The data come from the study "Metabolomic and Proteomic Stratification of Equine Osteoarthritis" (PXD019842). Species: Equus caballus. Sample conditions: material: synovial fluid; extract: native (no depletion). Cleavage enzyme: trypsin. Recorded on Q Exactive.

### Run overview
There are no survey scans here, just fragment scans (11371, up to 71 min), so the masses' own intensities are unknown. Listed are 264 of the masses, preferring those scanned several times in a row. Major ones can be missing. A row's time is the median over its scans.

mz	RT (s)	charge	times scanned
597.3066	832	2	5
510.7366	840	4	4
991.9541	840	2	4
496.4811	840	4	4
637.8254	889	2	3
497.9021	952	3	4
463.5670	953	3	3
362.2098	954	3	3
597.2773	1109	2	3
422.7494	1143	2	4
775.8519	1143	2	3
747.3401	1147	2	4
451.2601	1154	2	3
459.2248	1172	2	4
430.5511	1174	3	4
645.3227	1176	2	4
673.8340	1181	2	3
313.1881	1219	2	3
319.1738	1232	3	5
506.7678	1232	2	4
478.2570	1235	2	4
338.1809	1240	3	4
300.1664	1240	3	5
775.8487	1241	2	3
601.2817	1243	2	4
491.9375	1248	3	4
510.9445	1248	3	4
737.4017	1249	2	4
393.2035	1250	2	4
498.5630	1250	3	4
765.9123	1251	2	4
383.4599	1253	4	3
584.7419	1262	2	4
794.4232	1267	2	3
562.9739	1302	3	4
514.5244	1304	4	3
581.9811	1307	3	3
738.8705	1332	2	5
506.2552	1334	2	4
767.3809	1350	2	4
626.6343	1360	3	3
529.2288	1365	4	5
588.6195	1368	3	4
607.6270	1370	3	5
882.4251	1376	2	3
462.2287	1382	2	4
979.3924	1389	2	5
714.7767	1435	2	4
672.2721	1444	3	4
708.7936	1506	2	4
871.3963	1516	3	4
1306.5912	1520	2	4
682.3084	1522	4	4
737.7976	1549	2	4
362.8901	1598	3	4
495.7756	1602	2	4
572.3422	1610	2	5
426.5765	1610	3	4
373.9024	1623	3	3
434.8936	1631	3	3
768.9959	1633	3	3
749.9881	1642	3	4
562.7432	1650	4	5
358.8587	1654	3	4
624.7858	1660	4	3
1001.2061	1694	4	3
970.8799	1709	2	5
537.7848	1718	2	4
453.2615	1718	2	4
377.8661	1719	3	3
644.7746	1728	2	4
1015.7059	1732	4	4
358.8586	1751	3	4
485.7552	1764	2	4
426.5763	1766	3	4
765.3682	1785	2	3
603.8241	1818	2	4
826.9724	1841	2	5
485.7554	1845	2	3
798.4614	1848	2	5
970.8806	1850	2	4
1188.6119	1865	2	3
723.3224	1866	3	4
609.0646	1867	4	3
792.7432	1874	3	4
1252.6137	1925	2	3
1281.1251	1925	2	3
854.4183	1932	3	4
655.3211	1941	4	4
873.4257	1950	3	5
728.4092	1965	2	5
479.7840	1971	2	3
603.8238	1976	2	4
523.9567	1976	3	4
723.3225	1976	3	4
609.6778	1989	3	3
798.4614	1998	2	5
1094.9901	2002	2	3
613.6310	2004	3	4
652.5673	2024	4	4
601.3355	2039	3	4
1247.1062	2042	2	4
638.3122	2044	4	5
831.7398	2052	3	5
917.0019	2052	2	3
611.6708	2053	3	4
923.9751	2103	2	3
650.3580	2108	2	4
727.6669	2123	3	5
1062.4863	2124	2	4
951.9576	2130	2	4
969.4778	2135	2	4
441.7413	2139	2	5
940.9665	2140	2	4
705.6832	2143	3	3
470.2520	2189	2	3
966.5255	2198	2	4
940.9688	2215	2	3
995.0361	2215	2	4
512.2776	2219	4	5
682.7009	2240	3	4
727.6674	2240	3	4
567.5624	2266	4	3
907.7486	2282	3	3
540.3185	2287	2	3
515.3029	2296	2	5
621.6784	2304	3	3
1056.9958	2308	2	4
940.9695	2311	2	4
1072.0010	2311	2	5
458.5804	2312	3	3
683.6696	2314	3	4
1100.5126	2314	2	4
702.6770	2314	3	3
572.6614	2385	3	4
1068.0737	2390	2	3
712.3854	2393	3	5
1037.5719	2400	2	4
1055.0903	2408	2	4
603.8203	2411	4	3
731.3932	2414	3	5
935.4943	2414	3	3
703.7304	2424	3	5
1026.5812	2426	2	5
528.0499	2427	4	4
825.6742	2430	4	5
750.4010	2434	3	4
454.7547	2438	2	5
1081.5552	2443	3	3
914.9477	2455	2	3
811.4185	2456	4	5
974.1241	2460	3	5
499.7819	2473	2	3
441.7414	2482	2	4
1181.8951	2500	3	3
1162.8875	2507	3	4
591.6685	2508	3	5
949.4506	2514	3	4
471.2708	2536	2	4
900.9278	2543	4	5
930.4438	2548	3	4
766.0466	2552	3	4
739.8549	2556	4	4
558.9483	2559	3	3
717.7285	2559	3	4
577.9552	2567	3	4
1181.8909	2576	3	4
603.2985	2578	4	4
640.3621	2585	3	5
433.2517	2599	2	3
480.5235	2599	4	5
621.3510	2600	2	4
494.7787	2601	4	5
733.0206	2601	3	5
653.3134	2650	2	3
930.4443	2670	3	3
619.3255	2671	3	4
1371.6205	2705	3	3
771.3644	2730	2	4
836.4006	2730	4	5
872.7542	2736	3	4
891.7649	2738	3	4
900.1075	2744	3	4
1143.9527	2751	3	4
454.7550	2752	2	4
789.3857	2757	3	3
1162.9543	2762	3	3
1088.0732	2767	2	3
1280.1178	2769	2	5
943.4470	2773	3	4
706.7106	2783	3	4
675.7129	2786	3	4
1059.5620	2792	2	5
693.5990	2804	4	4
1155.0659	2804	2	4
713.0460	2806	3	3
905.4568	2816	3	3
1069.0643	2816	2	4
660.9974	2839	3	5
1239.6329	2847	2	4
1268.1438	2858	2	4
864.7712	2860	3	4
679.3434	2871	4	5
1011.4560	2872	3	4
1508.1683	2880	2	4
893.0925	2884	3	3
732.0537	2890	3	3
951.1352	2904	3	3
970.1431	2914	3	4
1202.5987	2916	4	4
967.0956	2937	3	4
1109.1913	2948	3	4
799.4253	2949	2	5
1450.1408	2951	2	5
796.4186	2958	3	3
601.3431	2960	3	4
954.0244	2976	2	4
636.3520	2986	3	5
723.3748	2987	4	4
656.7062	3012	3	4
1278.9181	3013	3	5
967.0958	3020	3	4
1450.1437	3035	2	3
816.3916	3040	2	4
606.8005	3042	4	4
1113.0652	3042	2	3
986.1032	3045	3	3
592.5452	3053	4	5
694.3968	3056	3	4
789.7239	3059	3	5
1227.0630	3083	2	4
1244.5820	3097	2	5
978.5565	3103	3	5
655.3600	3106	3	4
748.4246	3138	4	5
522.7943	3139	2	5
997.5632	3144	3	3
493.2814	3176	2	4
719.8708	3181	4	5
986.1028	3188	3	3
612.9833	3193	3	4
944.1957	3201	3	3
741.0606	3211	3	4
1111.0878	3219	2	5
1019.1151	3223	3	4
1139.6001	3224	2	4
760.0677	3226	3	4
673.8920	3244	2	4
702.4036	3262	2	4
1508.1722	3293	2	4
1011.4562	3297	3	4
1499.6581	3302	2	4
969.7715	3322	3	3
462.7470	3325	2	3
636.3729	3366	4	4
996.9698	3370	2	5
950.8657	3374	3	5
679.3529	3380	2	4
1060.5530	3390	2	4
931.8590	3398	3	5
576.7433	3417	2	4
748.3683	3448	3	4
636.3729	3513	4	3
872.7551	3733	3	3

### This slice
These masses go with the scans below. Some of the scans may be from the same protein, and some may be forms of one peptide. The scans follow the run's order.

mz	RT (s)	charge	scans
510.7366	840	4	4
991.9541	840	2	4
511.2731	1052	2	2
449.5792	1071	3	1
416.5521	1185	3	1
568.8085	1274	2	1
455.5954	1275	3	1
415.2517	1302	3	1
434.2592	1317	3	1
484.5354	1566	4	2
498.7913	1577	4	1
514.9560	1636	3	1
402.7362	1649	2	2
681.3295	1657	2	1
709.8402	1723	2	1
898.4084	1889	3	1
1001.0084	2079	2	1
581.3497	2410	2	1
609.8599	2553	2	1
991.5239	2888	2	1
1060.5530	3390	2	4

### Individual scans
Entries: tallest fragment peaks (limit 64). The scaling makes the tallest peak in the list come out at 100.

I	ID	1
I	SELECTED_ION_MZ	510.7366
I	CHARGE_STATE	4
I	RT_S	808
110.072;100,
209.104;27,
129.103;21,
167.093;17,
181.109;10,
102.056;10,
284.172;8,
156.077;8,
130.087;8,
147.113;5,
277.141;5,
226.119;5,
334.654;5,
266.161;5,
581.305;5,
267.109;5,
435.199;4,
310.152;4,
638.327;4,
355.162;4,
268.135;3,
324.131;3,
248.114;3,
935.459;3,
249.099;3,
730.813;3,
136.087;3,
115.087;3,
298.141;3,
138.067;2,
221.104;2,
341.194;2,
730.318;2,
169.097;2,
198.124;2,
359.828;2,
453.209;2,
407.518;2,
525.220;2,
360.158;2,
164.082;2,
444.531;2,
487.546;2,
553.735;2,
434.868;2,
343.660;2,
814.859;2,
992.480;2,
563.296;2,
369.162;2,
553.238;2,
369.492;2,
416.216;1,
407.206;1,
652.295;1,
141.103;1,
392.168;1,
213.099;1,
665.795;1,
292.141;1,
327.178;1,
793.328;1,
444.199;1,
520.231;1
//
Top hit: HATKDDNEH[Carbamidomethyl]PQEPAEHK
Confidence: 55%
Competing matches: HATKDDNE[Carbamidomethyl]HPQEPAEHK, 15%; something else, 30%
The doubt is over which residue is modified.
Protein: Serpin family A member 1 (SERPINA1, A0A5F5PRE7), if the peptide is right
Assigned peaks (first sequence):
147.113,y1+
284.172,y2+
581.305,y5+
935.459,y8+
209.104,b2+
310.152,b3+
277.141,b5++
334.654,b6++
553.238,b9++
369.162,b9+++
665.795,b11++
444.199,b11+++
730.318,b12++
129.103,y1-H2O+
130.087,y1-NH3+
266.161,y2-H2O+
563.296,y5-H2O+
793.328,y13-NH3++
292.141,b3-H2O+
268.135,b5-H2O++
181.109,a2+
141.103,internal-PA-CO
169.097,internal-PA
198.124,internal-PQ-CO
226.119,internal-PQ
249.099,internal-EH-H2O
267.109,internal-EH
298.141,internal-EPA
324.131,internal-EH[Carbamidomethyl]
355.162,internal-PQE
416.216,internal-ATKD
435.199,internal-PAEH
652.295,internal-PQEPAE
102.056,imm E
110.072,imm H
444.531,b11+++ isotope
553.735,b9++ isotope
730.813,b12++ isotope

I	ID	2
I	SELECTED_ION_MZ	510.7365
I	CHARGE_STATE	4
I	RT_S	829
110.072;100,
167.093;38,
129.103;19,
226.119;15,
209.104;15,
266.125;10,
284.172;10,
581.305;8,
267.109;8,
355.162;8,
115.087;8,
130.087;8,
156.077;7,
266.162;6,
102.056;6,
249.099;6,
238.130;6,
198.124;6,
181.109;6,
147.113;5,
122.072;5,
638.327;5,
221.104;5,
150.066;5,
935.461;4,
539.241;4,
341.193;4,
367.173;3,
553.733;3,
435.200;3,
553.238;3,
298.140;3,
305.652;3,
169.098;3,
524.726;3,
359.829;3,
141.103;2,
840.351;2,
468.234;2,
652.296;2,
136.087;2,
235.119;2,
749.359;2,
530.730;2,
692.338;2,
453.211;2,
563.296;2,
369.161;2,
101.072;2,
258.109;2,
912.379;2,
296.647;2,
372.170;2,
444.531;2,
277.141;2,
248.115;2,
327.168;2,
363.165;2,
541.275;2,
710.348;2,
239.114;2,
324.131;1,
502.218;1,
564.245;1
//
Top hit: [Carbamidomethyl]-HATKDDNEHPQEPAEHK
Confidence: 40%
Competing matches: H[Carbamidomethyl]ATKDDNEHPQEPAEHK, 35%; something else, 25%
The doubt is over which residue is modified.
Protein: Serpin family A member 1 (SERPINA1, A0A5F5PRE7), if the peptide is right
Assigned peaks (first sequence):
147.113,y1+
284.172,y2+
581.305,y5+
710.348,y6+
935.461,y8+
468.234,y8++
266.125,b2+
367.173,b3+
305.652,b5++
363.165,b6++
553.238,b9++
369.161,b9+++
129.103,y1-H2O+
130.087,y1-NH3+
266.162,y2-H2O+
563.296,y5-H2O+
692.338,y6-H2O+
248.115,b2-H2O+
296.647,b5-H2O++
167.093,a1+
238.130,a2+
141.103,internal-PA-CO
169.098,internal-PA
198.124,internal-PQ-CO
226.119,internal-PQ
235.119,internal-HP
239.114,internal-EH-CO
249.099,internal-EH-H2O
258.109,internal-QE
267.109,internal-EH
298.140,internal-EPA
355.162,internal-PQE
435.200,internal-PAEH
652.296,internal-PQEPAE
101.072,imm Q
102.056,imm E
110.072,imm H

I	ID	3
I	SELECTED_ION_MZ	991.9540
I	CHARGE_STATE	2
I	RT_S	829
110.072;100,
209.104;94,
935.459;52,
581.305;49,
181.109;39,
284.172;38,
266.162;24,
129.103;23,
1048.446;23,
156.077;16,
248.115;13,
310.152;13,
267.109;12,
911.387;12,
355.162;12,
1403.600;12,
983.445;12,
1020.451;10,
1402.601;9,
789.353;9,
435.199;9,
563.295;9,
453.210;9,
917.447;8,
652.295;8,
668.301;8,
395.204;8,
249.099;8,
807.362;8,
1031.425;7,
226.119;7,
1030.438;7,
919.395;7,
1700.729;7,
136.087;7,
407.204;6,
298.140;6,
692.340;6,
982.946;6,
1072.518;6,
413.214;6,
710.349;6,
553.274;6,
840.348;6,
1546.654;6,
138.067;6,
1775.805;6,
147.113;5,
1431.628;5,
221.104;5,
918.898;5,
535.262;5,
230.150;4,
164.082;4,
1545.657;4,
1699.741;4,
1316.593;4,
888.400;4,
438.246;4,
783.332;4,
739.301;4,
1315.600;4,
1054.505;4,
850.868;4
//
Top hit: HATKDDNEHPQEPAEHK
Confidence: 99%
Competing matches: none found
Protein: Serpin family A member 1 (SERPINA1, A0A5F5PRE7)
Assigned peaks:
147.113,y1+
284.172,y2+
413.214,y3+
581.305,y5+
710.349,y6+
935.459,y8+
1072.518,y9+
1315.600,y11+
1545.657,y13+
209.104,b2+
310.152,b3+
438.246,b4+
553.274,b5+
668.301,b6+
911.387,b8+
1048.446,b9+
1402.601,b12+
1699.741,b15+
918.898,b16++
129.103,y1-H2O+
266.162,y2-H2O+
395.204,y3-H2O+
563.295,y5-H2O+
692.340,y6-H2O+
917.447,y8-H2O+
1054.505,y9-H2O+
535.262,b5-H2O+
1030.438,b9-H2O+
1031.425,b9-NH3+
181.109,a2+
1020.451,a9+
982.946,precursor-H2O++
983.445,precursor-NH3++
226.119,internal-PQ
230.150,internal-TK
249.099,internal-EH-H2O
267.109,internal-EH
298.140,internal-EPA
355.162,internal-PQE
435.199,internal-PAEH
652.295,internal-PQEPAE
110.072,imm H
919.395,b16++ isotope
1316.593,y11+ isotope
1403.600,b12+ isotope
1546.654,y13+ isotope

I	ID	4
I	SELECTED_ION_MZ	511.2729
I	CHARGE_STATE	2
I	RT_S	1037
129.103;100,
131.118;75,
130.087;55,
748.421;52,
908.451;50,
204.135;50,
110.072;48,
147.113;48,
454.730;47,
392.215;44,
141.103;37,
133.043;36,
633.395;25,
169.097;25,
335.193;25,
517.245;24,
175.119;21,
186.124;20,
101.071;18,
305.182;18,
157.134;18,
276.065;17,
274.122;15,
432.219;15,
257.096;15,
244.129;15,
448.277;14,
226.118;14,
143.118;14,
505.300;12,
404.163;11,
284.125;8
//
Top hit: none found

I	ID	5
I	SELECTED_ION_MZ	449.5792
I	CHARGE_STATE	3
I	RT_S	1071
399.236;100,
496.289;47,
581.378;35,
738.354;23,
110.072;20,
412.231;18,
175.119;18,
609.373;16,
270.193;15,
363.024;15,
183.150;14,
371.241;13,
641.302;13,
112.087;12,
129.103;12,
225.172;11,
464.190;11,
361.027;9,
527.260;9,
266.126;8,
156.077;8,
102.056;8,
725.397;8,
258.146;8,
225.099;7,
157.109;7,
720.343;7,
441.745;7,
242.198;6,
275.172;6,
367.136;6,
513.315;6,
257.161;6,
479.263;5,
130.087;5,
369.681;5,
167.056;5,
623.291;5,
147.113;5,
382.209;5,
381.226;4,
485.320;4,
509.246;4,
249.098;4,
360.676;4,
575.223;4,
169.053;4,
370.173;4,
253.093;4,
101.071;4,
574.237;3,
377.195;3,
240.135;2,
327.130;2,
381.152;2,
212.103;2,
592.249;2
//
Top hit: RIEPIPDNHQK
Confidence: 99%
Competing matches: none found
Protein: Immunoglobulin heavy constant mu (IGHM, A0A3Q2I9S7) (or a close relative)
Assigned peaks:
147.113,y1+
275.172,y2+
412.231,y3+
641.302,y5+
738.354,y6+
369.681,y6++
270.193,b2+
399.236,b3+
496.289,b4+
609.373,b5+
129.103,y1-H2O+
130.087,y1-NH3+
257.161,y2-H2O+
258.146,y2-NH3+
509.246,y4-NH3+
623.291,y5-H2O+
720.343,y6-H2O+
360.676,y6-H2O++
381.226,b3-H2O+
382.209,b3-NH3+
479.263,b4-NH3+
240.135,b4-NH3++
242.198,a2+
371.241,a3+
581.378,a5+
266.126,internal-HQ
327.130,internal-PDN
367.136,internal-DNH
464.190,internal-PDNH
592.249,internal-PDNHQ
101.071,imm Q
102.056,imm E
110.072,imm H
112.087,imm R-NH3

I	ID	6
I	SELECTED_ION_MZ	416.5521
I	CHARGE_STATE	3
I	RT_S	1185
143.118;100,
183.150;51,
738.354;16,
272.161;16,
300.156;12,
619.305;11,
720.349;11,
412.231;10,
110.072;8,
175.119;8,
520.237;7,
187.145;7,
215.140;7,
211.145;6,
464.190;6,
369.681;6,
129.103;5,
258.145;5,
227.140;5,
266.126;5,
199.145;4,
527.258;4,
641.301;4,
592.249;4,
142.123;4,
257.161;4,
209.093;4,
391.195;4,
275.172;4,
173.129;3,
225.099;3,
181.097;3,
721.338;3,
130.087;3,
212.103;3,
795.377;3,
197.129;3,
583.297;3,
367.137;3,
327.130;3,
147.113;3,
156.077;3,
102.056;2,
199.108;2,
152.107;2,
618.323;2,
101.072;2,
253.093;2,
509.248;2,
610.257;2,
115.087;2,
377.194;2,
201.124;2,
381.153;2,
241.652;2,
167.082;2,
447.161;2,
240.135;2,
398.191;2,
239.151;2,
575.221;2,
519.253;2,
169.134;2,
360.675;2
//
Relative to scan 5, this peptide measures about 99.08 Da lighter. Recurring here: scan 5's y1+, y2+, y3+, y5+, y6+ and y6++. Moved by the same mass: scan 5's b3+ to 300.156 (b2+ here).
Top hit: [Carbamidomethyl]-IEPIPDNHQK
Confidence: 65%
Competing matches: IE[Carbamidomethyl]PIPDNHQK, 10%; something else, 25%
The doubt is over which residue is modified.
Protein: Immunoglobulin heavy constant mu (IGHM, A0A3Q2I9S7) (or a close relative), if the peptide is right
Assigned peaks (first sequence):
147.113,y1+
275.172,y2+
412.231,y3+
641.301,y5+
738.354,y6+
369.681,y6++
300.156,b2+
129.103,y1-H2O+
130.087,y1-NH3+
257.161,y2-H2O+
258.145,y2-NH3+
509.248,y4-NH3+
720.349,y6-H2O+
360.675,y6-H2O++
143.118,a1+
272.161,a2+
183.150,internal-PI-CO
211.145,internal-PI
266.126,internal-HQ
327.130,internal-PDN
367.137,internal-DNH
464.190,internal-PDNH
592.249,internal-PDNHQ
101.072,imm Q
102.056,imm E
110.072,imm H

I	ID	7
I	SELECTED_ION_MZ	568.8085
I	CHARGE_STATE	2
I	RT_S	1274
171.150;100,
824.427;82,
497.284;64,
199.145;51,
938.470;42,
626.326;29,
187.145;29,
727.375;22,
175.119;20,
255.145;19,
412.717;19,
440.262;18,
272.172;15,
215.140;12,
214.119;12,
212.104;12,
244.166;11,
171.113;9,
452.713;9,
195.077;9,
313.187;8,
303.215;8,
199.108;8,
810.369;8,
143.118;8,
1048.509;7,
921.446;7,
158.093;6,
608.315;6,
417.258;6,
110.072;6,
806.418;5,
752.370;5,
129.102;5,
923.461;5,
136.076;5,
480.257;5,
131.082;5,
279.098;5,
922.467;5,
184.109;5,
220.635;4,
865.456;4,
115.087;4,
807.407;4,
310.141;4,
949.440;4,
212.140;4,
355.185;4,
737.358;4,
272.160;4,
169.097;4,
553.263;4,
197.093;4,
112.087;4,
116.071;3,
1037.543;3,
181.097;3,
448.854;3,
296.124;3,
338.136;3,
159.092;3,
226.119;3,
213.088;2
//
Top hit: VVNPTEGPAPR
Confidence: 99%
Competing matches: none found
Protein: Corticosteroid-binding globulin (SERPINA6, F7DRS2)
Assigned peaks:
175.119,y1+
272.172,y2+
440.262,y4+
497.284,y5+
626.326,y6+
727.375,y7+
824.427,y8+
412.717,y8++
938.470,y9+
1037.543,y10+
199.145,b2+
313.187,b3+
158.093,y1-NH3+
255.145,y2-NH3+
480.257,y5-NH3+
608.315,y6-H2O+
355.185,y7-H2O++
806.418,y8-H2O+
807.407,y8-NH3+
921.446,y9-NH3+
171.150,a2+
169.097,internal-PA
171.113,internal-PT-CO
181.097,internal-PT-H2O
184.109,internal-NP-CO
199.108,internal-PT
212.104,internal-NP
214.119,internal-VN
226.119,internal-GPA
553.263,internal-PTEGPA
112.087,imm R-NH3

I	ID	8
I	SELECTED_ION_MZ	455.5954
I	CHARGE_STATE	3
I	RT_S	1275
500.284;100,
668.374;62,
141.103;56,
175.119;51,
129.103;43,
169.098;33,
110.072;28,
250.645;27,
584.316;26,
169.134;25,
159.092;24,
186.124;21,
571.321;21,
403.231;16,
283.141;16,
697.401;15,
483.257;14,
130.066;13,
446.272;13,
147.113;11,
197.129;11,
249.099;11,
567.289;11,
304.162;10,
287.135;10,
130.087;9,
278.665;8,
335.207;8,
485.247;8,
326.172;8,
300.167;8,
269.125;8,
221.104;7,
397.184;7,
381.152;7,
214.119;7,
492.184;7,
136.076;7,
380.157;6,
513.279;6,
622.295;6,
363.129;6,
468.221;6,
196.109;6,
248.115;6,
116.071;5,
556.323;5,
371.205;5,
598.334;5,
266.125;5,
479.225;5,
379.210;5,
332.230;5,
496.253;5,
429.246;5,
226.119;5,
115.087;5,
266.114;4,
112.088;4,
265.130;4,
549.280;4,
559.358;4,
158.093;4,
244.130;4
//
Top hit: [Carbamidomethyl]-VNNKALPAPVER
Confidence: 50%
Competing matches: VNNK[Carbamidomethyl]ALPAPVER, 20%; something else, 30%
The doubt is over which residue is modified.
Protein: Immunoglobulin heavy constant mu (IGHM, A0A5F5PLA4), if the peptide is right
Assigned peaks (first sequence):
175.119,y1+
304.162,y2+
403.231,y3+
500.284,y4+
250.645,y4++
571.321,y5+
668.374,y6+
513.279,b4+
584.316,b5+
697.401,b6+
158.093,y1-NH3+
287.135,y2-NH3+
483.257,y4-NH3+
496.253,b4-NH3+
567.289,b5-NH3+
129.103,a1+
556.323,a5+
141.103,internal-PA-CO
169.098,internal-PA
169.134,internal-PV-CO
197.129,internal-PV
326.172,internal-PVE
112.088,imm R-NH3

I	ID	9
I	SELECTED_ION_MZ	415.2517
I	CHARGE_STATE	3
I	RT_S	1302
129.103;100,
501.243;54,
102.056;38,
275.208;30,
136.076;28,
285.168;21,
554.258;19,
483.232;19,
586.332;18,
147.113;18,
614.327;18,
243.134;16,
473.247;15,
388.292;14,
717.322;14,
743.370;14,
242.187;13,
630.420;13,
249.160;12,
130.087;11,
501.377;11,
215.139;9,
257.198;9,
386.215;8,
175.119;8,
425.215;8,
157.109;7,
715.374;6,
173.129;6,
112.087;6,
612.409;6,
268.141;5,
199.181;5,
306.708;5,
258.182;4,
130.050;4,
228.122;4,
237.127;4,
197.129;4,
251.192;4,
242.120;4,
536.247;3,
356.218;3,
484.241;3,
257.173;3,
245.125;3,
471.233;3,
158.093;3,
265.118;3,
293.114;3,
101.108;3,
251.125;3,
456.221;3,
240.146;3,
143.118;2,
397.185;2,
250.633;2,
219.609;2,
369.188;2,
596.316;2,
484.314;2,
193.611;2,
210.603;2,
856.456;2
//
Top hit: RQESLELIKK
Confidence: 99%
Competing matches: none found
Protein: Complement C3 (C3, A0A9L0RG95)
Assigned peaks:
147.113,y1+
275.208,y2+
388.292,y3+
501.377,y4+
251.192,y4++
630.420,y5+
285.168,b2+
501.243,b4+
251.125,b4++
614.327,b5+
743.370,b6+
856.456,b7+
129.103,y1-H2O+
130.087,y1-NH3+
257.198,y2-H2O+
258.182,y2-NH3+
612.409,y5-H2O+
306.708,y5-H2O++
268.141,b2-NH3+
397.185,b3-NH3+
483.232,b4-H2O+
242.120,b4-H2O++
596.316,b5-H2O+
257.173,a2+
386.215,a3+
473.247,a4+
586.332,a5+
715.374,a6+
215.139,internal-LE-CO
242.187,internal-IK
243.134,internal-LE
356.218,internal-LEL
484.314,internal-ELIK
101.108,imm K
102.056,imm E
112.087,imm R-NH3

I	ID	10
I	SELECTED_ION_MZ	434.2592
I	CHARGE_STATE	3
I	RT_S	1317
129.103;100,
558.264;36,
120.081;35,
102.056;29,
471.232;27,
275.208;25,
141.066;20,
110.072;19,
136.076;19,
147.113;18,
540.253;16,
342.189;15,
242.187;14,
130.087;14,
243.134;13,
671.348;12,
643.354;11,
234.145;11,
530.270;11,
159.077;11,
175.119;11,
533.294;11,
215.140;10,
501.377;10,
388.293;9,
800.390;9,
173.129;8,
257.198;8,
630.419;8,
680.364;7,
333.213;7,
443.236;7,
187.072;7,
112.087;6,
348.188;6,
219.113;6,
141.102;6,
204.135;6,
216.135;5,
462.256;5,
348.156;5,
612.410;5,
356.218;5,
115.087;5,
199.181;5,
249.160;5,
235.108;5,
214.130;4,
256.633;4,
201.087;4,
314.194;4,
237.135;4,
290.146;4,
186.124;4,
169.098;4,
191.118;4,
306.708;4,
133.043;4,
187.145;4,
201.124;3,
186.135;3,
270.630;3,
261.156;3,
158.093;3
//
Relative to scan 9, the neutral mass is about 57.02 Da heavier. Recurring here: that scan's y1+, y2+, y3+, y4+ and y5+. Moved by the same mass: that scan's b2+ to 342.189, b4+ to 558.264, b5+ to 671.348, b6+ to 800.390.
Top hit: [Carbamidomethyl]-RQESLELIKK
Confidence: 90%
Competing matches: none found
Protein: Complement C3 (C3, A0A9L0RG95)
Assigned peaks:
147.113,y1+
275.208,y2+
388.293,y3+
501.377,y4+
630.419,y5+
214.130,b1+
342.189,b2+
471.232,b3+
558.264,b4+
671.348,b5+
800.390,b6+
129.103,y1-H2O+
130.087,y1-NH3+
257.198,y2-H2O+
612.410,y5-H2O+
306.708,y5-H2O++
540.253,b4-H2O+
270.630,b4-H2O++
186.135,a1+
314.194,a2+
443.236,a3+
530.270,a4+
643.354,a5+
356.218,internal-LEL
102.056,imm E
112.087,imm R-NH3

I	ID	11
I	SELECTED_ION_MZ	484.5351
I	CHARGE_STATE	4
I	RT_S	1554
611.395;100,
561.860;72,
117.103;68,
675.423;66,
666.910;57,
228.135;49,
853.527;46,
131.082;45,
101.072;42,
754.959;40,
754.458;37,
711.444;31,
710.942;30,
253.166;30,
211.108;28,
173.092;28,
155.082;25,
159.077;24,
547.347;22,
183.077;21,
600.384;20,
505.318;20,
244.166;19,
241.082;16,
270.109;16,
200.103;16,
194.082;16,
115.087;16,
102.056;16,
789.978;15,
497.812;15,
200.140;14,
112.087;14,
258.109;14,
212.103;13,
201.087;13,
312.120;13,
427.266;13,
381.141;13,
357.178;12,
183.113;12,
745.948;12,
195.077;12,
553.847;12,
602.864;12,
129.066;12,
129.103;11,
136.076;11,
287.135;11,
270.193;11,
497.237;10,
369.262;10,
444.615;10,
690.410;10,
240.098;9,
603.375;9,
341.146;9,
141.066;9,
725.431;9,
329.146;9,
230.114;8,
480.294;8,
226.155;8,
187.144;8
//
Top hit: VQEASAQVLRPGVSLRPK
Confidence: 99%
Competing matches: none found
Protein: Alpha-1-B glycoprotein (A1BG, F6VJR6)
Assigned peaks:
244.166,y2+
600.384,y5+
853.527,y8+
427.266,y8++
505.318,y9++
561.860,y10++
611.395,y11++
675.423,y12++
710.942,y13++
754.458,y14++
789.978,y15++
228.135,b2+
357.178,b3+
129.103,y1-H2O+
226.155,y2-H2O+
666.910,y12-NH3++
745.948,y14-NH3++
211.108,b2-NH3+
497.237,b5-H2O+
200.140,a2+
131.082,internal-AS-CO
141.066,internal-AS-H2O
155.082,internal-PG
159.077,internal-AS
173.092,internal-EA-CO
183.077,internal-EA-H2O
200.103,internal-AQ
201.087,internal-EA
212.103,internal-ASA-H2O
230.114,internal-ASA
240.098,internal-QE-H2O
258.109,internal-QE
270.193,internal-LR
287.135,internal-SAQ
329.146,internal-QEA
369.262,internal-VLR
101.072,imm Q
102.056,imm E
112.087,imm R-NH3
711.444,y13++ isotope
754.959,y14++ isotope

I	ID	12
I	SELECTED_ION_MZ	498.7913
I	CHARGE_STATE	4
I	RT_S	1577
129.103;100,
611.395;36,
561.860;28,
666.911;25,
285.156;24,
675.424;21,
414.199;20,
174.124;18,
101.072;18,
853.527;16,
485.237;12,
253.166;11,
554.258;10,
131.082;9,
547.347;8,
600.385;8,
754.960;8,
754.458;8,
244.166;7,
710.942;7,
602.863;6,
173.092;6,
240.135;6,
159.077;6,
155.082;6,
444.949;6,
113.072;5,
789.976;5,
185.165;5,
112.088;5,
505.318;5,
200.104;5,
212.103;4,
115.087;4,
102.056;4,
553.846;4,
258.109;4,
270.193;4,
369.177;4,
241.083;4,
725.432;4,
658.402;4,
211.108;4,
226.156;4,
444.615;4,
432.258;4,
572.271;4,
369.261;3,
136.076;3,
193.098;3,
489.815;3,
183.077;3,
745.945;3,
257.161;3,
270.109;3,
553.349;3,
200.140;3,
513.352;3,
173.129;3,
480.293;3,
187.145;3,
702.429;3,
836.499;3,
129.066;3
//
Relative to scan 11, the neutral mass is about 57.02 Da heavier. Shared peaks include scan 11's y8+, y9++, y10++, y11++, y12++, y13++, y14++ and y15++. Shifted by that mass: scan 11's b2+ to 285.156, b3+ to 414.199.
Top hit: [Carbamidomethyl]-VQEASAQVLRPGVSLRPK
Confidence: 70%
Competing matches: something else, 30%
Protein: Alpha-1-B glycoprotein (A1BG, F6VJR6), if the peptide is right
Assigned peaks:
244.166,y2+
513.352,y4+
600.385,y5+
853.527,y8+
505.318,y9++
561.860,y10++
611.395,y11++
675.424,y12++
710.942,y13++
754.458,y14++
789.976,y15++
285.156,b2+
414.199,b3+
485.237,b4+
572.271,b5+
226.156,y2-H2O+
836.499,y8-NH3+
553.349,y10-NH3++
666.911,y12-NH3++
702.429,y13-NH3++
745.945,y14-NH3++
554.258,b5-H2O+
129.103,a1+
257.161,a2+
131.082,internal-AS-CO
155.082,internal-PG
159.077,internal-AS
200.104,internal-AQ
258.109,internal-QE
270.193,internal-LR
369.261,internal-VLR
101.072,imm Q
102.056,imm E
112.088,imm R-NH3
754.960,y14++ isotope

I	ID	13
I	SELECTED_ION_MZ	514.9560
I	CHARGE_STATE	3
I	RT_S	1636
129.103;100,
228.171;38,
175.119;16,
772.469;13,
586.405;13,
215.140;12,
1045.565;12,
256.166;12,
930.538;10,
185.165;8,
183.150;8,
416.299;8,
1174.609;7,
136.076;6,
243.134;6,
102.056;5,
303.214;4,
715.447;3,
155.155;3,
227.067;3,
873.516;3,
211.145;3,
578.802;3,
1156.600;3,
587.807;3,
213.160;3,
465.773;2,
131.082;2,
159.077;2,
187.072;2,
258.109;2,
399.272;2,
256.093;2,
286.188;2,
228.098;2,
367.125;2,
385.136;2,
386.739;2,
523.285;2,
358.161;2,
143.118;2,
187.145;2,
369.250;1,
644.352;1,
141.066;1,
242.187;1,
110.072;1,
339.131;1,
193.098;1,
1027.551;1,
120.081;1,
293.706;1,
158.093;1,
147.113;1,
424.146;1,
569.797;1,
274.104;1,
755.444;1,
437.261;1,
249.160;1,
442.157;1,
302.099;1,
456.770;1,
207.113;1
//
Top hit: [Carbamidomethyl]-VVIEDGTGEAVLKR
Confidence: 70%
Competing matches: something else, 30%
Protein: Complement C3 (C3, A0A9L0RG95), if the peptide is right
Assigned peaks:
175.119,y1+
303.214,y2+
416.299,y3+
586.405,y5+
293.706,y5++
715.447,y6+
772.469,y7+
386.739,y7++
873.516,y8+
437.261,y8++
930.538,y9+
465.773,y9++
1045.565,y10+
523.285,y10++
1174.609,y11+
587.807,y11++
644.352,y12++
256.166,b2+
369.250,b3+
158.093,y1-NH3+
286.188,y2-NH3+
399.272,y3-NH3+
755.444,y7-NH3+
456.770,y9-H2O++
1027.551,y10-H2O+
1156.600,y11-H2O+
578.802,y11-H2O++
129.103,a1+
228.171,a2+
131.082,internal-GT-CO
141.066,internal-GT-H2O
159.077,internal-GT
185.165,internal-VI-CO
187.072,internal-GE
213.160,internal-VI
215.140,internal-IE-CO
242.187,internal-LK
243.134,internal-IE
256.093,internal-DGT-H2O
258.109,internal-GEA
274.104,internal-DGT
302.099,internal-EDG
358.161,internal-IED
102.056,imm E

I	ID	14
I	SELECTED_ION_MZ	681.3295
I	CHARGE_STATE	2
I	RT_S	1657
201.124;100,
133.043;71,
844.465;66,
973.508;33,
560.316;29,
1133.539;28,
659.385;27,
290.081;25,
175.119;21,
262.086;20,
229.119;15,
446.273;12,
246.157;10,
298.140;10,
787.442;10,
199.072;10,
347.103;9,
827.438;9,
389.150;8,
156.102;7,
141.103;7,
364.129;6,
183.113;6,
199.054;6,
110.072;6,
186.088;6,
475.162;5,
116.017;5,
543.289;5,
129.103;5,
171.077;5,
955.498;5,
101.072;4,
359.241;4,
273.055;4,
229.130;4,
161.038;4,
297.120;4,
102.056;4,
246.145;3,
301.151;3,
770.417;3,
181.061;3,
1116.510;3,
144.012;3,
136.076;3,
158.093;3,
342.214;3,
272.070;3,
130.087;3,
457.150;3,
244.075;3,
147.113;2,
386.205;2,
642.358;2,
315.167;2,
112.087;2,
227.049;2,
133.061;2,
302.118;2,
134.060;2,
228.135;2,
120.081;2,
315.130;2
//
Top hit: DIC[Carbamidomethyl]EGQVNSLAR
Confidence: 99%
Competing matches: none found
Protein: Complement C3 (C3, A0A9L0RG95)
Assigned peaks:
175.119,y1+
246.157,y2+
359.241,y3+
446.273,y4+
560.316,y5+
659.385,y6+
787.442,y7+
844.465,y8+
973.508,y9+
1133.539,y10+
229.119,b2+
389.150,b3+
1116.510,b10+
158.093,y1-NH3+
229.130,y2-NH3+
342.214,y3-NH3+
543.289,y5-NH3+
642.358,y6-NH3+
770.417,y7-NH3+
827.438,y8-NH3+
955.498,y9-H2O+
201.124,a2+
186.088,internal-GQ
228.135,internal-QV
262.086,internal-C[Carbamidomethyl]E-CO
272.070,internal-C[Carbamidomethyl]E-H2O
290.081,internal-C[Carbamidomethyl]E
297.120,internal-EGQ-H2O
301.151,internal-VNS
315.130,internal-EGQ
315.167,internal-NSL
347.103,internal-C[Carbamidomethyl]EG
386.205,internal-NSLA
475.162,internal-C[Carbamidomethyl]EGQ
101.072,imm Q
102.056,imm E
112.087,imm R-NH3
133.043,imm C(cam)

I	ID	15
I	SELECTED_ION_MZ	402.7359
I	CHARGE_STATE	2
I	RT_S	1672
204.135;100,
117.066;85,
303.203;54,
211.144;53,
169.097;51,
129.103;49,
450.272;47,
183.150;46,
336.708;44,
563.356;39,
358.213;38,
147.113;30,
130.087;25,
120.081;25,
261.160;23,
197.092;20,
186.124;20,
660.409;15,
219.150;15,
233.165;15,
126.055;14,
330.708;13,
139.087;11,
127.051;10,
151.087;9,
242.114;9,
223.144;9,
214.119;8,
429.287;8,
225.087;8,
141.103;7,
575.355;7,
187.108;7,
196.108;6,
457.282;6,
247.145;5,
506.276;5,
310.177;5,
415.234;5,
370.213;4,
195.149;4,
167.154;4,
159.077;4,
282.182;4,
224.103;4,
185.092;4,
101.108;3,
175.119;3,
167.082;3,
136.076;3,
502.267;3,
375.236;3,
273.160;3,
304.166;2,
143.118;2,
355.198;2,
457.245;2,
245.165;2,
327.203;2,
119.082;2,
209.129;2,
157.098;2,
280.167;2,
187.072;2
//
Top hit: [Carbamidomethyl]-SPLFVGK
Confidence: 85%
Competing matches: something else, 15%
Protein: Serpin family A member 1 (SERPINA1, A0A5F5PRE7)
Assigned peaks:
147.113,y1+
204.135,y2+
303.203,y3+
450.272,y4+
563.356,y5+
282.182,y5++
660.409,y6+
330.708,y6++
242.114,b2+
355.198,b3+
502.267,b4+
129.103,y1-H2O+
130.087,y1-NH3+
186.124,y2-H2O+
187.108,y2-NH3+
224.103,b2-H2O+
117.066,a1+
214.119,a2+
327.203,a3+
157.098,internal-VG
183.150,internal-PL-CO
211.144,internal-PL
219.150,internal-FV-CO
233.165,internal-LF-CO
247.145,internal-FV
261.160,internal-LF
304.166,internal-FVG
358.213,internal-PLF
457.282,internal-PLFV
101.108,imm K
120.081,imm F

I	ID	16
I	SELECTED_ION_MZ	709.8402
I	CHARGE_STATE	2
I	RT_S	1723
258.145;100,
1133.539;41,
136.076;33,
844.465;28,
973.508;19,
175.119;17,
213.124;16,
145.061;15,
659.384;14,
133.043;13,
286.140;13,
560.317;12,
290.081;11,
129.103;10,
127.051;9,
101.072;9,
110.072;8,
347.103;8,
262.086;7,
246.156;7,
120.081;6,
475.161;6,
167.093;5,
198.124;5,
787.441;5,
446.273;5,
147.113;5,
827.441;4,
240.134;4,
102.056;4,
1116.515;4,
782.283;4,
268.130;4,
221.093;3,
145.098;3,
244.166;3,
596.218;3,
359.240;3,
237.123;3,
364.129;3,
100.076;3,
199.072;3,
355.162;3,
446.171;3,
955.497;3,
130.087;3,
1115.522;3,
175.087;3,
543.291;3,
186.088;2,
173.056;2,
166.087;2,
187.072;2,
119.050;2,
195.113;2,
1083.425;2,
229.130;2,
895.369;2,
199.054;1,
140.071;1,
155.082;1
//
Compared with scan 14, the neutral mass is about 57.02 Da heavier. The peaks in common include that scan's y3+, y4+, y5+, y6+, y7+, y8+, y9+ and y10+. Moved by the same mass: scan 14's b2+ to 286.140, b3+ to 446.171.
Top hit: [Carbamidomethyl]-DIC[Carbamidomethyl]EGQVNSLAR
Confidence: 75%
Competing matches: D[Carbamidomethyl]IC[Carbamidomethyl]EGQVNSLAR, 15%
The doubt is over which residue is modified.
Protein: Complement C3 (C3, A0A9L0RG95)
Assigned peaks (first sequence):
175.119,y1+
246.156,y2+
359.240,y3+
446.273,y4+
560.317,y5+
659.384,y6+
787.441,y7+
844.465,y8+
973.508,y9+
1133.539,y10+
173.056,b1+
286.140,b2+
446.171,b3+
229.130,y2-NH3+
543.291,y5-NH3+
827.441,y8-NH3+
955.497,y9-H2O+
1115.522,y10-H2O+
1116.515,y10-NH3+
268.130,b2-H2O+
145.061,a1+
258.145,a2+
186.088,internal-GQ
187.072,internal-EG
262.086,internal-C[Carbamidomethyl]E-CO
290.081,internal-C[Carbamidomethyl]E
347.103,internal-C[Carbamidomethyl]EG
475.161,internal-C[Carbamidomethyl]EGQ
101.072,imm Q
102.056,imm E
133.043,imm C(cam)

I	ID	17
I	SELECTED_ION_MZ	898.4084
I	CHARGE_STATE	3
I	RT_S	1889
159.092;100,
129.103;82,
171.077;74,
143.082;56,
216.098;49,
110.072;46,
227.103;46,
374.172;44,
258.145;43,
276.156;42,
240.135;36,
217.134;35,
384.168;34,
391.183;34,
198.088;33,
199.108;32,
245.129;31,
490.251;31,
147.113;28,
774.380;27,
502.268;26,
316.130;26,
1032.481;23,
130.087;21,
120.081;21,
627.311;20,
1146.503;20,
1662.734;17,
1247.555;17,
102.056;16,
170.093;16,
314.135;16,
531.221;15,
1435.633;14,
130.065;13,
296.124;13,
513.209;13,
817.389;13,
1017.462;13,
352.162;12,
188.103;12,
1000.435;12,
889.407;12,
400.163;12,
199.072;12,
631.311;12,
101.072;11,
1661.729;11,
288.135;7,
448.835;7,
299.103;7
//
Top hit: [Carbamidomethyl]-GTWEKPFEPESTTEQDFHVDEK
Confidence: 75%
Competing matches: something else, 25%
Protein: a variant or close relative of Serpin family A member 1 (SERPINA1, A0A5F5PRE7), if the peptide is right
Assigned peaks:
147.113,y1+
276.156,y2+
391.183,y3+
490.251,y4+
627.311,y5+
774.380,y6+
889.407,y7+
1017.462,y8+
1146.503,y9+
1247.555,y10+
1435.633,y12+
1661.729,y14+
216.098,b2+
531.221,b4+
1032.481,b8+
129.103,y1-H2O+
130.087,y1-NH3+
258.145,y2-H2O+
1000.435,y8-NH3+
198.088,b2-H2O+
384.168,b3-H2O+
513.209,b4-H2O+
188.103,a2+
199.108,internal-EP-CO
217.134,internal-PF-CO
227.103,internal-EP
245.129,internal-PF
288.135,internal-TW
296.124,internal-PES-H2O
314.135,internal-PES
316.130,internal-WE
352.162,internal-HVD
374.172,internal-PFE
400.163,internal-DFH
502.268,internal-EKPF
101.072,imm Q
102.056,imm E
110.072,imm H
120.081,imm F
159.092,imm W
1662.734,y14+ isotope

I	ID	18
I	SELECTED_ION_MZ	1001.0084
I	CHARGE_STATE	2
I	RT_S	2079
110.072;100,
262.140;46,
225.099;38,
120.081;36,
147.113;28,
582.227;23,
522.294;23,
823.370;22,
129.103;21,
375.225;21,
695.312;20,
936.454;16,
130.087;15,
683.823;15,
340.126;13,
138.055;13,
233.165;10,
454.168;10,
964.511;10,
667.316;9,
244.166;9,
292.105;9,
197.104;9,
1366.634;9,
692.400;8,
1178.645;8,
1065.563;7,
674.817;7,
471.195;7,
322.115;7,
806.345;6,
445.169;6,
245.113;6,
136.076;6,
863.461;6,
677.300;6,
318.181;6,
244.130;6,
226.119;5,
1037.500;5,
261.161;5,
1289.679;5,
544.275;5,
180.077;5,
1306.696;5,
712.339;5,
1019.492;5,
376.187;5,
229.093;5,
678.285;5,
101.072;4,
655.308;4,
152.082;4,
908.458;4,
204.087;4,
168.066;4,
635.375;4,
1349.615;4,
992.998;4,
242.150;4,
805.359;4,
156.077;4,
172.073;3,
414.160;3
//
Top hit: HSDNQLQLTTGNGLFIDK
Confidence: 99%
Competing matches: none found
Protein: Serpin family A member 1 (SERPINA1, A0A5F5PRE7)
Assigned peaks:
147.113,y1+
262.140,y2+
375.225,y3+
522.294,y4+
635.375,y5+
692.400,y6+
863.461,y8+
964.511,y9+
1065.563,y10+
1178.645,y11+
1306.696,y12+
225.099,b2+
340.126,b3+
454.168,b4+
582.227,b5+
695.312,b6+
823.370,b7+
936.454,b8+
1037.500,b9+
655.308,b12++
1366.634,b13+
683.823,b13++
129.103,y1-H2O+
130.087,y1-NH3+
244.130,y2-H2O+
245.113,y2-NH3+
1289.679,y12-NH3+
322.115,b3-H2O+
677.300,b6-H2O+
678.285,b6-NH3+
805.359,b7-H2O+
806.345,b7-NH3+
1019.492,b9-H2O+
1349.615,b13-NH3+
674.817,b13-H2O++
197.104,a2+
667.316,a6+
908.458,a8+
172.073,internal-GN
229.093,internal-GNG
233.165,internal-LF-CO
242.150,internal-QL
261.161,internal-LF
318.181,internal-GLF
376.187,internal-FID
445.169,internal-SDNQ
101.072,imm Q
110.072,imm H
120.081,imm F

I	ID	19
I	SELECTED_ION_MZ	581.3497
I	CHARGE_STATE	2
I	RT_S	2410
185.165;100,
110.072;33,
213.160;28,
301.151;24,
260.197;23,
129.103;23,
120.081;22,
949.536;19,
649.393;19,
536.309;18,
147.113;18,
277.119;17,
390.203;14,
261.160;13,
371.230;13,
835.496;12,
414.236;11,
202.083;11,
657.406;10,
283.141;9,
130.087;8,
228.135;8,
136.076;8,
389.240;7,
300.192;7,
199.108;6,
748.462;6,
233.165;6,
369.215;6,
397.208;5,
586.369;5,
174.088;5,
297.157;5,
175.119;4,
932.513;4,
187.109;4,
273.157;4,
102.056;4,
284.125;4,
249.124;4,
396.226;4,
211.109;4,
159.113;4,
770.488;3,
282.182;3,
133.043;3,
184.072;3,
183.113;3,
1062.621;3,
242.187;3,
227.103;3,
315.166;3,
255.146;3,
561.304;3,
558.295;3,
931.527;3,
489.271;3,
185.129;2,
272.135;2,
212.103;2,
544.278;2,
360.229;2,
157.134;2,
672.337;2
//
Top hit: VLNSVLFELK
Confidence: 99%
Competing matches: none found
Protein: Angiotensinogen (AGT, F6W4R2)
Assigned peaks:
147.113,y1+
260.197,y2+
389.240,y3+
536.309,y4+
649.393,y5+
748.462,y6+
835.496,y7+
949.536,y8+
1062.621,y9+
213.160,b2+
414.236,b4+
129.103,y1-H2O+
130.087,y1-NH3+
242.187,y2-H2O+
371.230,y3-H2O+
931.527,y8-H2O+
932.513,y8-NH3+
396.226,b4-H2O+
397.208,b4-NH3+
185.165,a2+
159.113,internal-SV-CO
174.088,internal-NS-CO
184.072,internal-NS-H2O
187.109,internal-SV
202.083,internal-NS
228.135,internal-LN
233.165,internal-LF-CO
249.124,internal-FE-CO
261.160,internal-LF
277.119,internal-FE
282.182,internal-SVL-H2O
283.141,internal-NSV-H2O
297.157,internal-LNS-H2O
300.192,internal-SVL
301.151,internal-NSV
315.166,internal-LNS
360.229,internal-VLF
390.203,internal-LFE
489.271,internal-VLFE
102.056,imm E
120.081,imm F

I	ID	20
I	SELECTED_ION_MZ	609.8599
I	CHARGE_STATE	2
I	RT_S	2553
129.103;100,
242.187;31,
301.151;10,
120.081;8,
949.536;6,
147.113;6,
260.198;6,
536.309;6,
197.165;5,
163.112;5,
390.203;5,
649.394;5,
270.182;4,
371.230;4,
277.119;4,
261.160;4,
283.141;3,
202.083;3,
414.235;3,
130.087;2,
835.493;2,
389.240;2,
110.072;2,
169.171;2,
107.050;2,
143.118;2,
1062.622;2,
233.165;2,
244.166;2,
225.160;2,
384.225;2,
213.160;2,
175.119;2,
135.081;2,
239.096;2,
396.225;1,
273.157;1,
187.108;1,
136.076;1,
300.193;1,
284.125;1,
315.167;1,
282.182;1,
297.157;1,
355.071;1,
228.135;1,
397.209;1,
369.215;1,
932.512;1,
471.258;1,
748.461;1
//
Compared with scan 19, the neutral mass is about 57.02 Da heavier. Recurring here: that scan's y2+, y3+, y4+, y5+, y6+, y7+, y8+ and y9+. Moved by the same mass: scan 19's b2+ to 270.182, b4+ to 471.258.
Top hit: [Carbamidomethyl]-VLNSVLFELK
Confidence: 90%
Competing matches: none found
Protein: Angiotensinogen (AGT, F6W4R2)
Assigned peaks:
147.113,y1+
260.198,y2+
389.240,y3+
536.309,y4+
649.394,y5+
748.461,y6+
835.493,y7+
949.536,y8+
1062.622,y9+
270.182,b2+
384.225,b3+
471.258,b4+
130.087,y1-NH3+
371.230,y3-H2O+
932.512,y8-NH3+
129.103,a1+
242.187,a2+
187.108,internal-SV
202.083,internal-NS
213.160,internal-VL
228.135,internal-LN
233.165,internal-LF-CO
261.160,internal-LF
277.119,internal-FE
282.182,internal-SVL-H2O
283.141,internal-NSV-H2O
297.157,internal-LNS-H2O
300.193,internal-SVL
301.151,internal-NSV
315.167,internal-LNS
390.203,internal-LFE
414.235,internal-LNSV
120.081,imm F

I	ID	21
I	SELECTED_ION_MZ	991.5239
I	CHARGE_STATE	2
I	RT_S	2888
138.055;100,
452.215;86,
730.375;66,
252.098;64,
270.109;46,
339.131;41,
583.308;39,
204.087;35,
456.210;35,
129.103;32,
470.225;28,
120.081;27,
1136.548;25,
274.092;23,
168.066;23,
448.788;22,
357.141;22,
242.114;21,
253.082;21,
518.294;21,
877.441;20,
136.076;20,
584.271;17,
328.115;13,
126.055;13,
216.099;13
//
Top hit: [Carbamidomethyl]-DPSIILFVYFPDDKQK
Confidence: 25%
Competing matches: D[Carbamidomethyl]PSIILFVYFPDDKQK, 10%; something else, 65%
The doubt is over which residue is modified.
Protein: Lipocalin/cytosolic fatty-acid binding domain-containing protein (LOC100050100, A0A9L0RPN5), if the peptide is right
Assigned peaks (first sequence):
518.294,y4+
730.375,y6+
877.441,y7+
270.109,b2+
357.141,b3+
470.225,b4+
583.308,b5+
129.103,y1-H2O+
252.098,b2-H2O+
339.131,b3-H2O+
452.215,b4-H2O+
242.114,a2+
328.115,internal-PDD
456.210,internal-PDDK
584.271,internal-PDDKQ
120.081,imm F
136.076,imm Y

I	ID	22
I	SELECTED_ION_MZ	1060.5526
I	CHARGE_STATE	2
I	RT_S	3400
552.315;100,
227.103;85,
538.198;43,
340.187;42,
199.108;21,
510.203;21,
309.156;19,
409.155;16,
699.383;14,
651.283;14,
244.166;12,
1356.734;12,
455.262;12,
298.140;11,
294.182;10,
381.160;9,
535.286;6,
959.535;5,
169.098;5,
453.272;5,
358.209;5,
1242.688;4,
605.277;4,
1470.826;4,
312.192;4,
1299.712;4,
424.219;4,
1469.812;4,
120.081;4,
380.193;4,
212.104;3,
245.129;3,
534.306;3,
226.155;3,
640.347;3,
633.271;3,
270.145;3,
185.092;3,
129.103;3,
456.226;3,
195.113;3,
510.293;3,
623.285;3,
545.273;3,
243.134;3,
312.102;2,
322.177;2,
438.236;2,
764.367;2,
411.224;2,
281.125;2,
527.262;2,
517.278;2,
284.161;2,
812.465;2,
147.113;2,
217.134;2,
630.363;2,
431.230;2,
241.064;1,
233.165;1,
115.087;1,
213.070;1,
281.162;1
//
Top hit: C[Pyro-carbamidomethyl]PAPELLGGPSVFIFPPNPK
Confidence: 75%
Competing matches: something else, 25%
Protein: Immunoglobulin heavy constant mu (IGHM, A0A3Q2I9S7), if the peptide is right
Assigned peaks:
147.113,y1+
244.166,y2+
358.209,y3+
455.262,y4+
552.315,y5+
699.383,y6+
812.465,y7+
959.535,y8+
1242.688,y11+
1299.712,y12+
1356.734,y13+
1469.812,y14+
241.064,b2+
312.102,b3+
409.155,b4+
538.198,b5+
651.283,b6+
764.367,b7+
129.103,y1-H2O+
226.155,y2-H2O+
438.236,y4-NH3+
535.286,y5-NH3+
633.271,b6-H2O+
213.070,a2+
381.160,a4+
510.203,a5+
623.285,a6+
169.098,internal-PA
185.092,internal-PS
195.113,internal-PP
199.108,internal-PE-CO
212.104,internal-PN
217.134,internal-FP-CO
227.103,internal-PE
243.134,internal-EL
245.129,internal-FP
284.161,internal-PSV
298.140,internal-APE
309.156,internal-PPN
322.177,internal-PEL-H2O
340.187,internal-PEL
411.224,internal-APEL
431.230,internal-PSVF
453.272,internal-PELL
456.226,internal-FPPN
510.293,internal-PELLG
120.081,imm F
1470.826,y14+ isotope

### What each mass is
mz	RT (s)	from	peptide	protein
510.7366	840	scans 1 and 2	HATKDDNEH[Carbamidomethyl]PQEPAEHK (uncertain)	SERPINA1, if the peptide is right
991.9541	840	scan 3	HATKDDNEHPQEPAEHK	SERPINA1
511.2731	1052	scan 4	unlabelled	-
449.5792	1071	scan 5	RIEPIPDNHQK	IGHM (or a close relative)
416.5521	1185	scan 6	[Carbamidomethyl]-IEPIPDNHQK (uncertain)	IGHM (or a close relative), if the peptide is right
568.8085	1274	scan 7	VVNPTEGPAPR	SERPINA6
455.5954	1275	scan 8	[Carbamidomethyl]-VNNKALPAPVER (uncertain)	IGHM, if the peptide is right
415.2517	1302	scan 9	RQESLELIKK	Complement C3 (A0A9L0RG95)
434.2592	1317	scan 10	[Carbamidomethyl]-RQESLELIKK	Complement C3 (A0A9L0RG95)
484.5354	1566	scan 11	VQEASAQVLRPGVSLRPK	A1BG
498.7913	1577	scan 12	[Carbamidomethyl]-VQEASAQVLRPGVSLRPK (uncertain)	A1BG, if the peptide is right
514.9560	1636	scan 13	[Carbamidomethyl]-VVIEDGTGEAVLKR (uncertain)	Complement C3 (A0A9L0RG95), if the peptide is right
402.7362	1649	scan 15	[Carbamidomethyl]-SPLFVGK	SERPINA1
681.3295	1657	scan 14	DIC[Carbamidomethyl]EGQVNSLAR	Complement C3 (A0A9L0RG95)
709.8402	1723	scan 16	[Carbamidomethyl]-DIC[Carbamidomethyl]EGQVNSLAR (site uncertain)	Complement C3 (A0A9L0RG95)
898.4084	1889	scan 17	[Carbamidomethyl]-GTWEKPFEPESTTEQDFHVDEK (uncertain)	a variant or close relative of SERPINA1, if the peptide is right
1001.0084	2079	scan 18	HSDNQLQLTTGNGLFIDK	SERPINA1
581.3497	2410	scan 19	VLNSVLFELK	AGT
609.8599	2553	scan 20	[Carbamidomethyl]-VLNSVLFELK	AGT
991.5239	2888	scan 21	[Carbamidomethyl]-DPSIILFVYFPDDKQK (only a guess)	Lipocalin/cytosolic fatty-acid binding domain-containing protein (A0A9L0RPN5), if the peptide is right
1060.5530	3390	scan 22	C[Pyro-carbamidomethyl]PAPELLGGPSVFIFPPNPK (uncertain)	IGHM, if the peptide is right

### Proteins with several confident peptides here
- Scans 3, 15 and 18: 3 peptides of Serpin family A member 1 (SERPINA1, A0A5F5PRE7). These scans cover residues 36-52, 132-149 and 449-455 of its 462 residues. Scans 1, 2 and 17 may belong here too.
- Scans 9, 10, 14 and 16: 2 peptides of Complement C3 (C3, A0A9L0RG95). These scans cover residues 1115-1124 and 1229-1240 of its 1736 residues. Scan 13 may belong here too.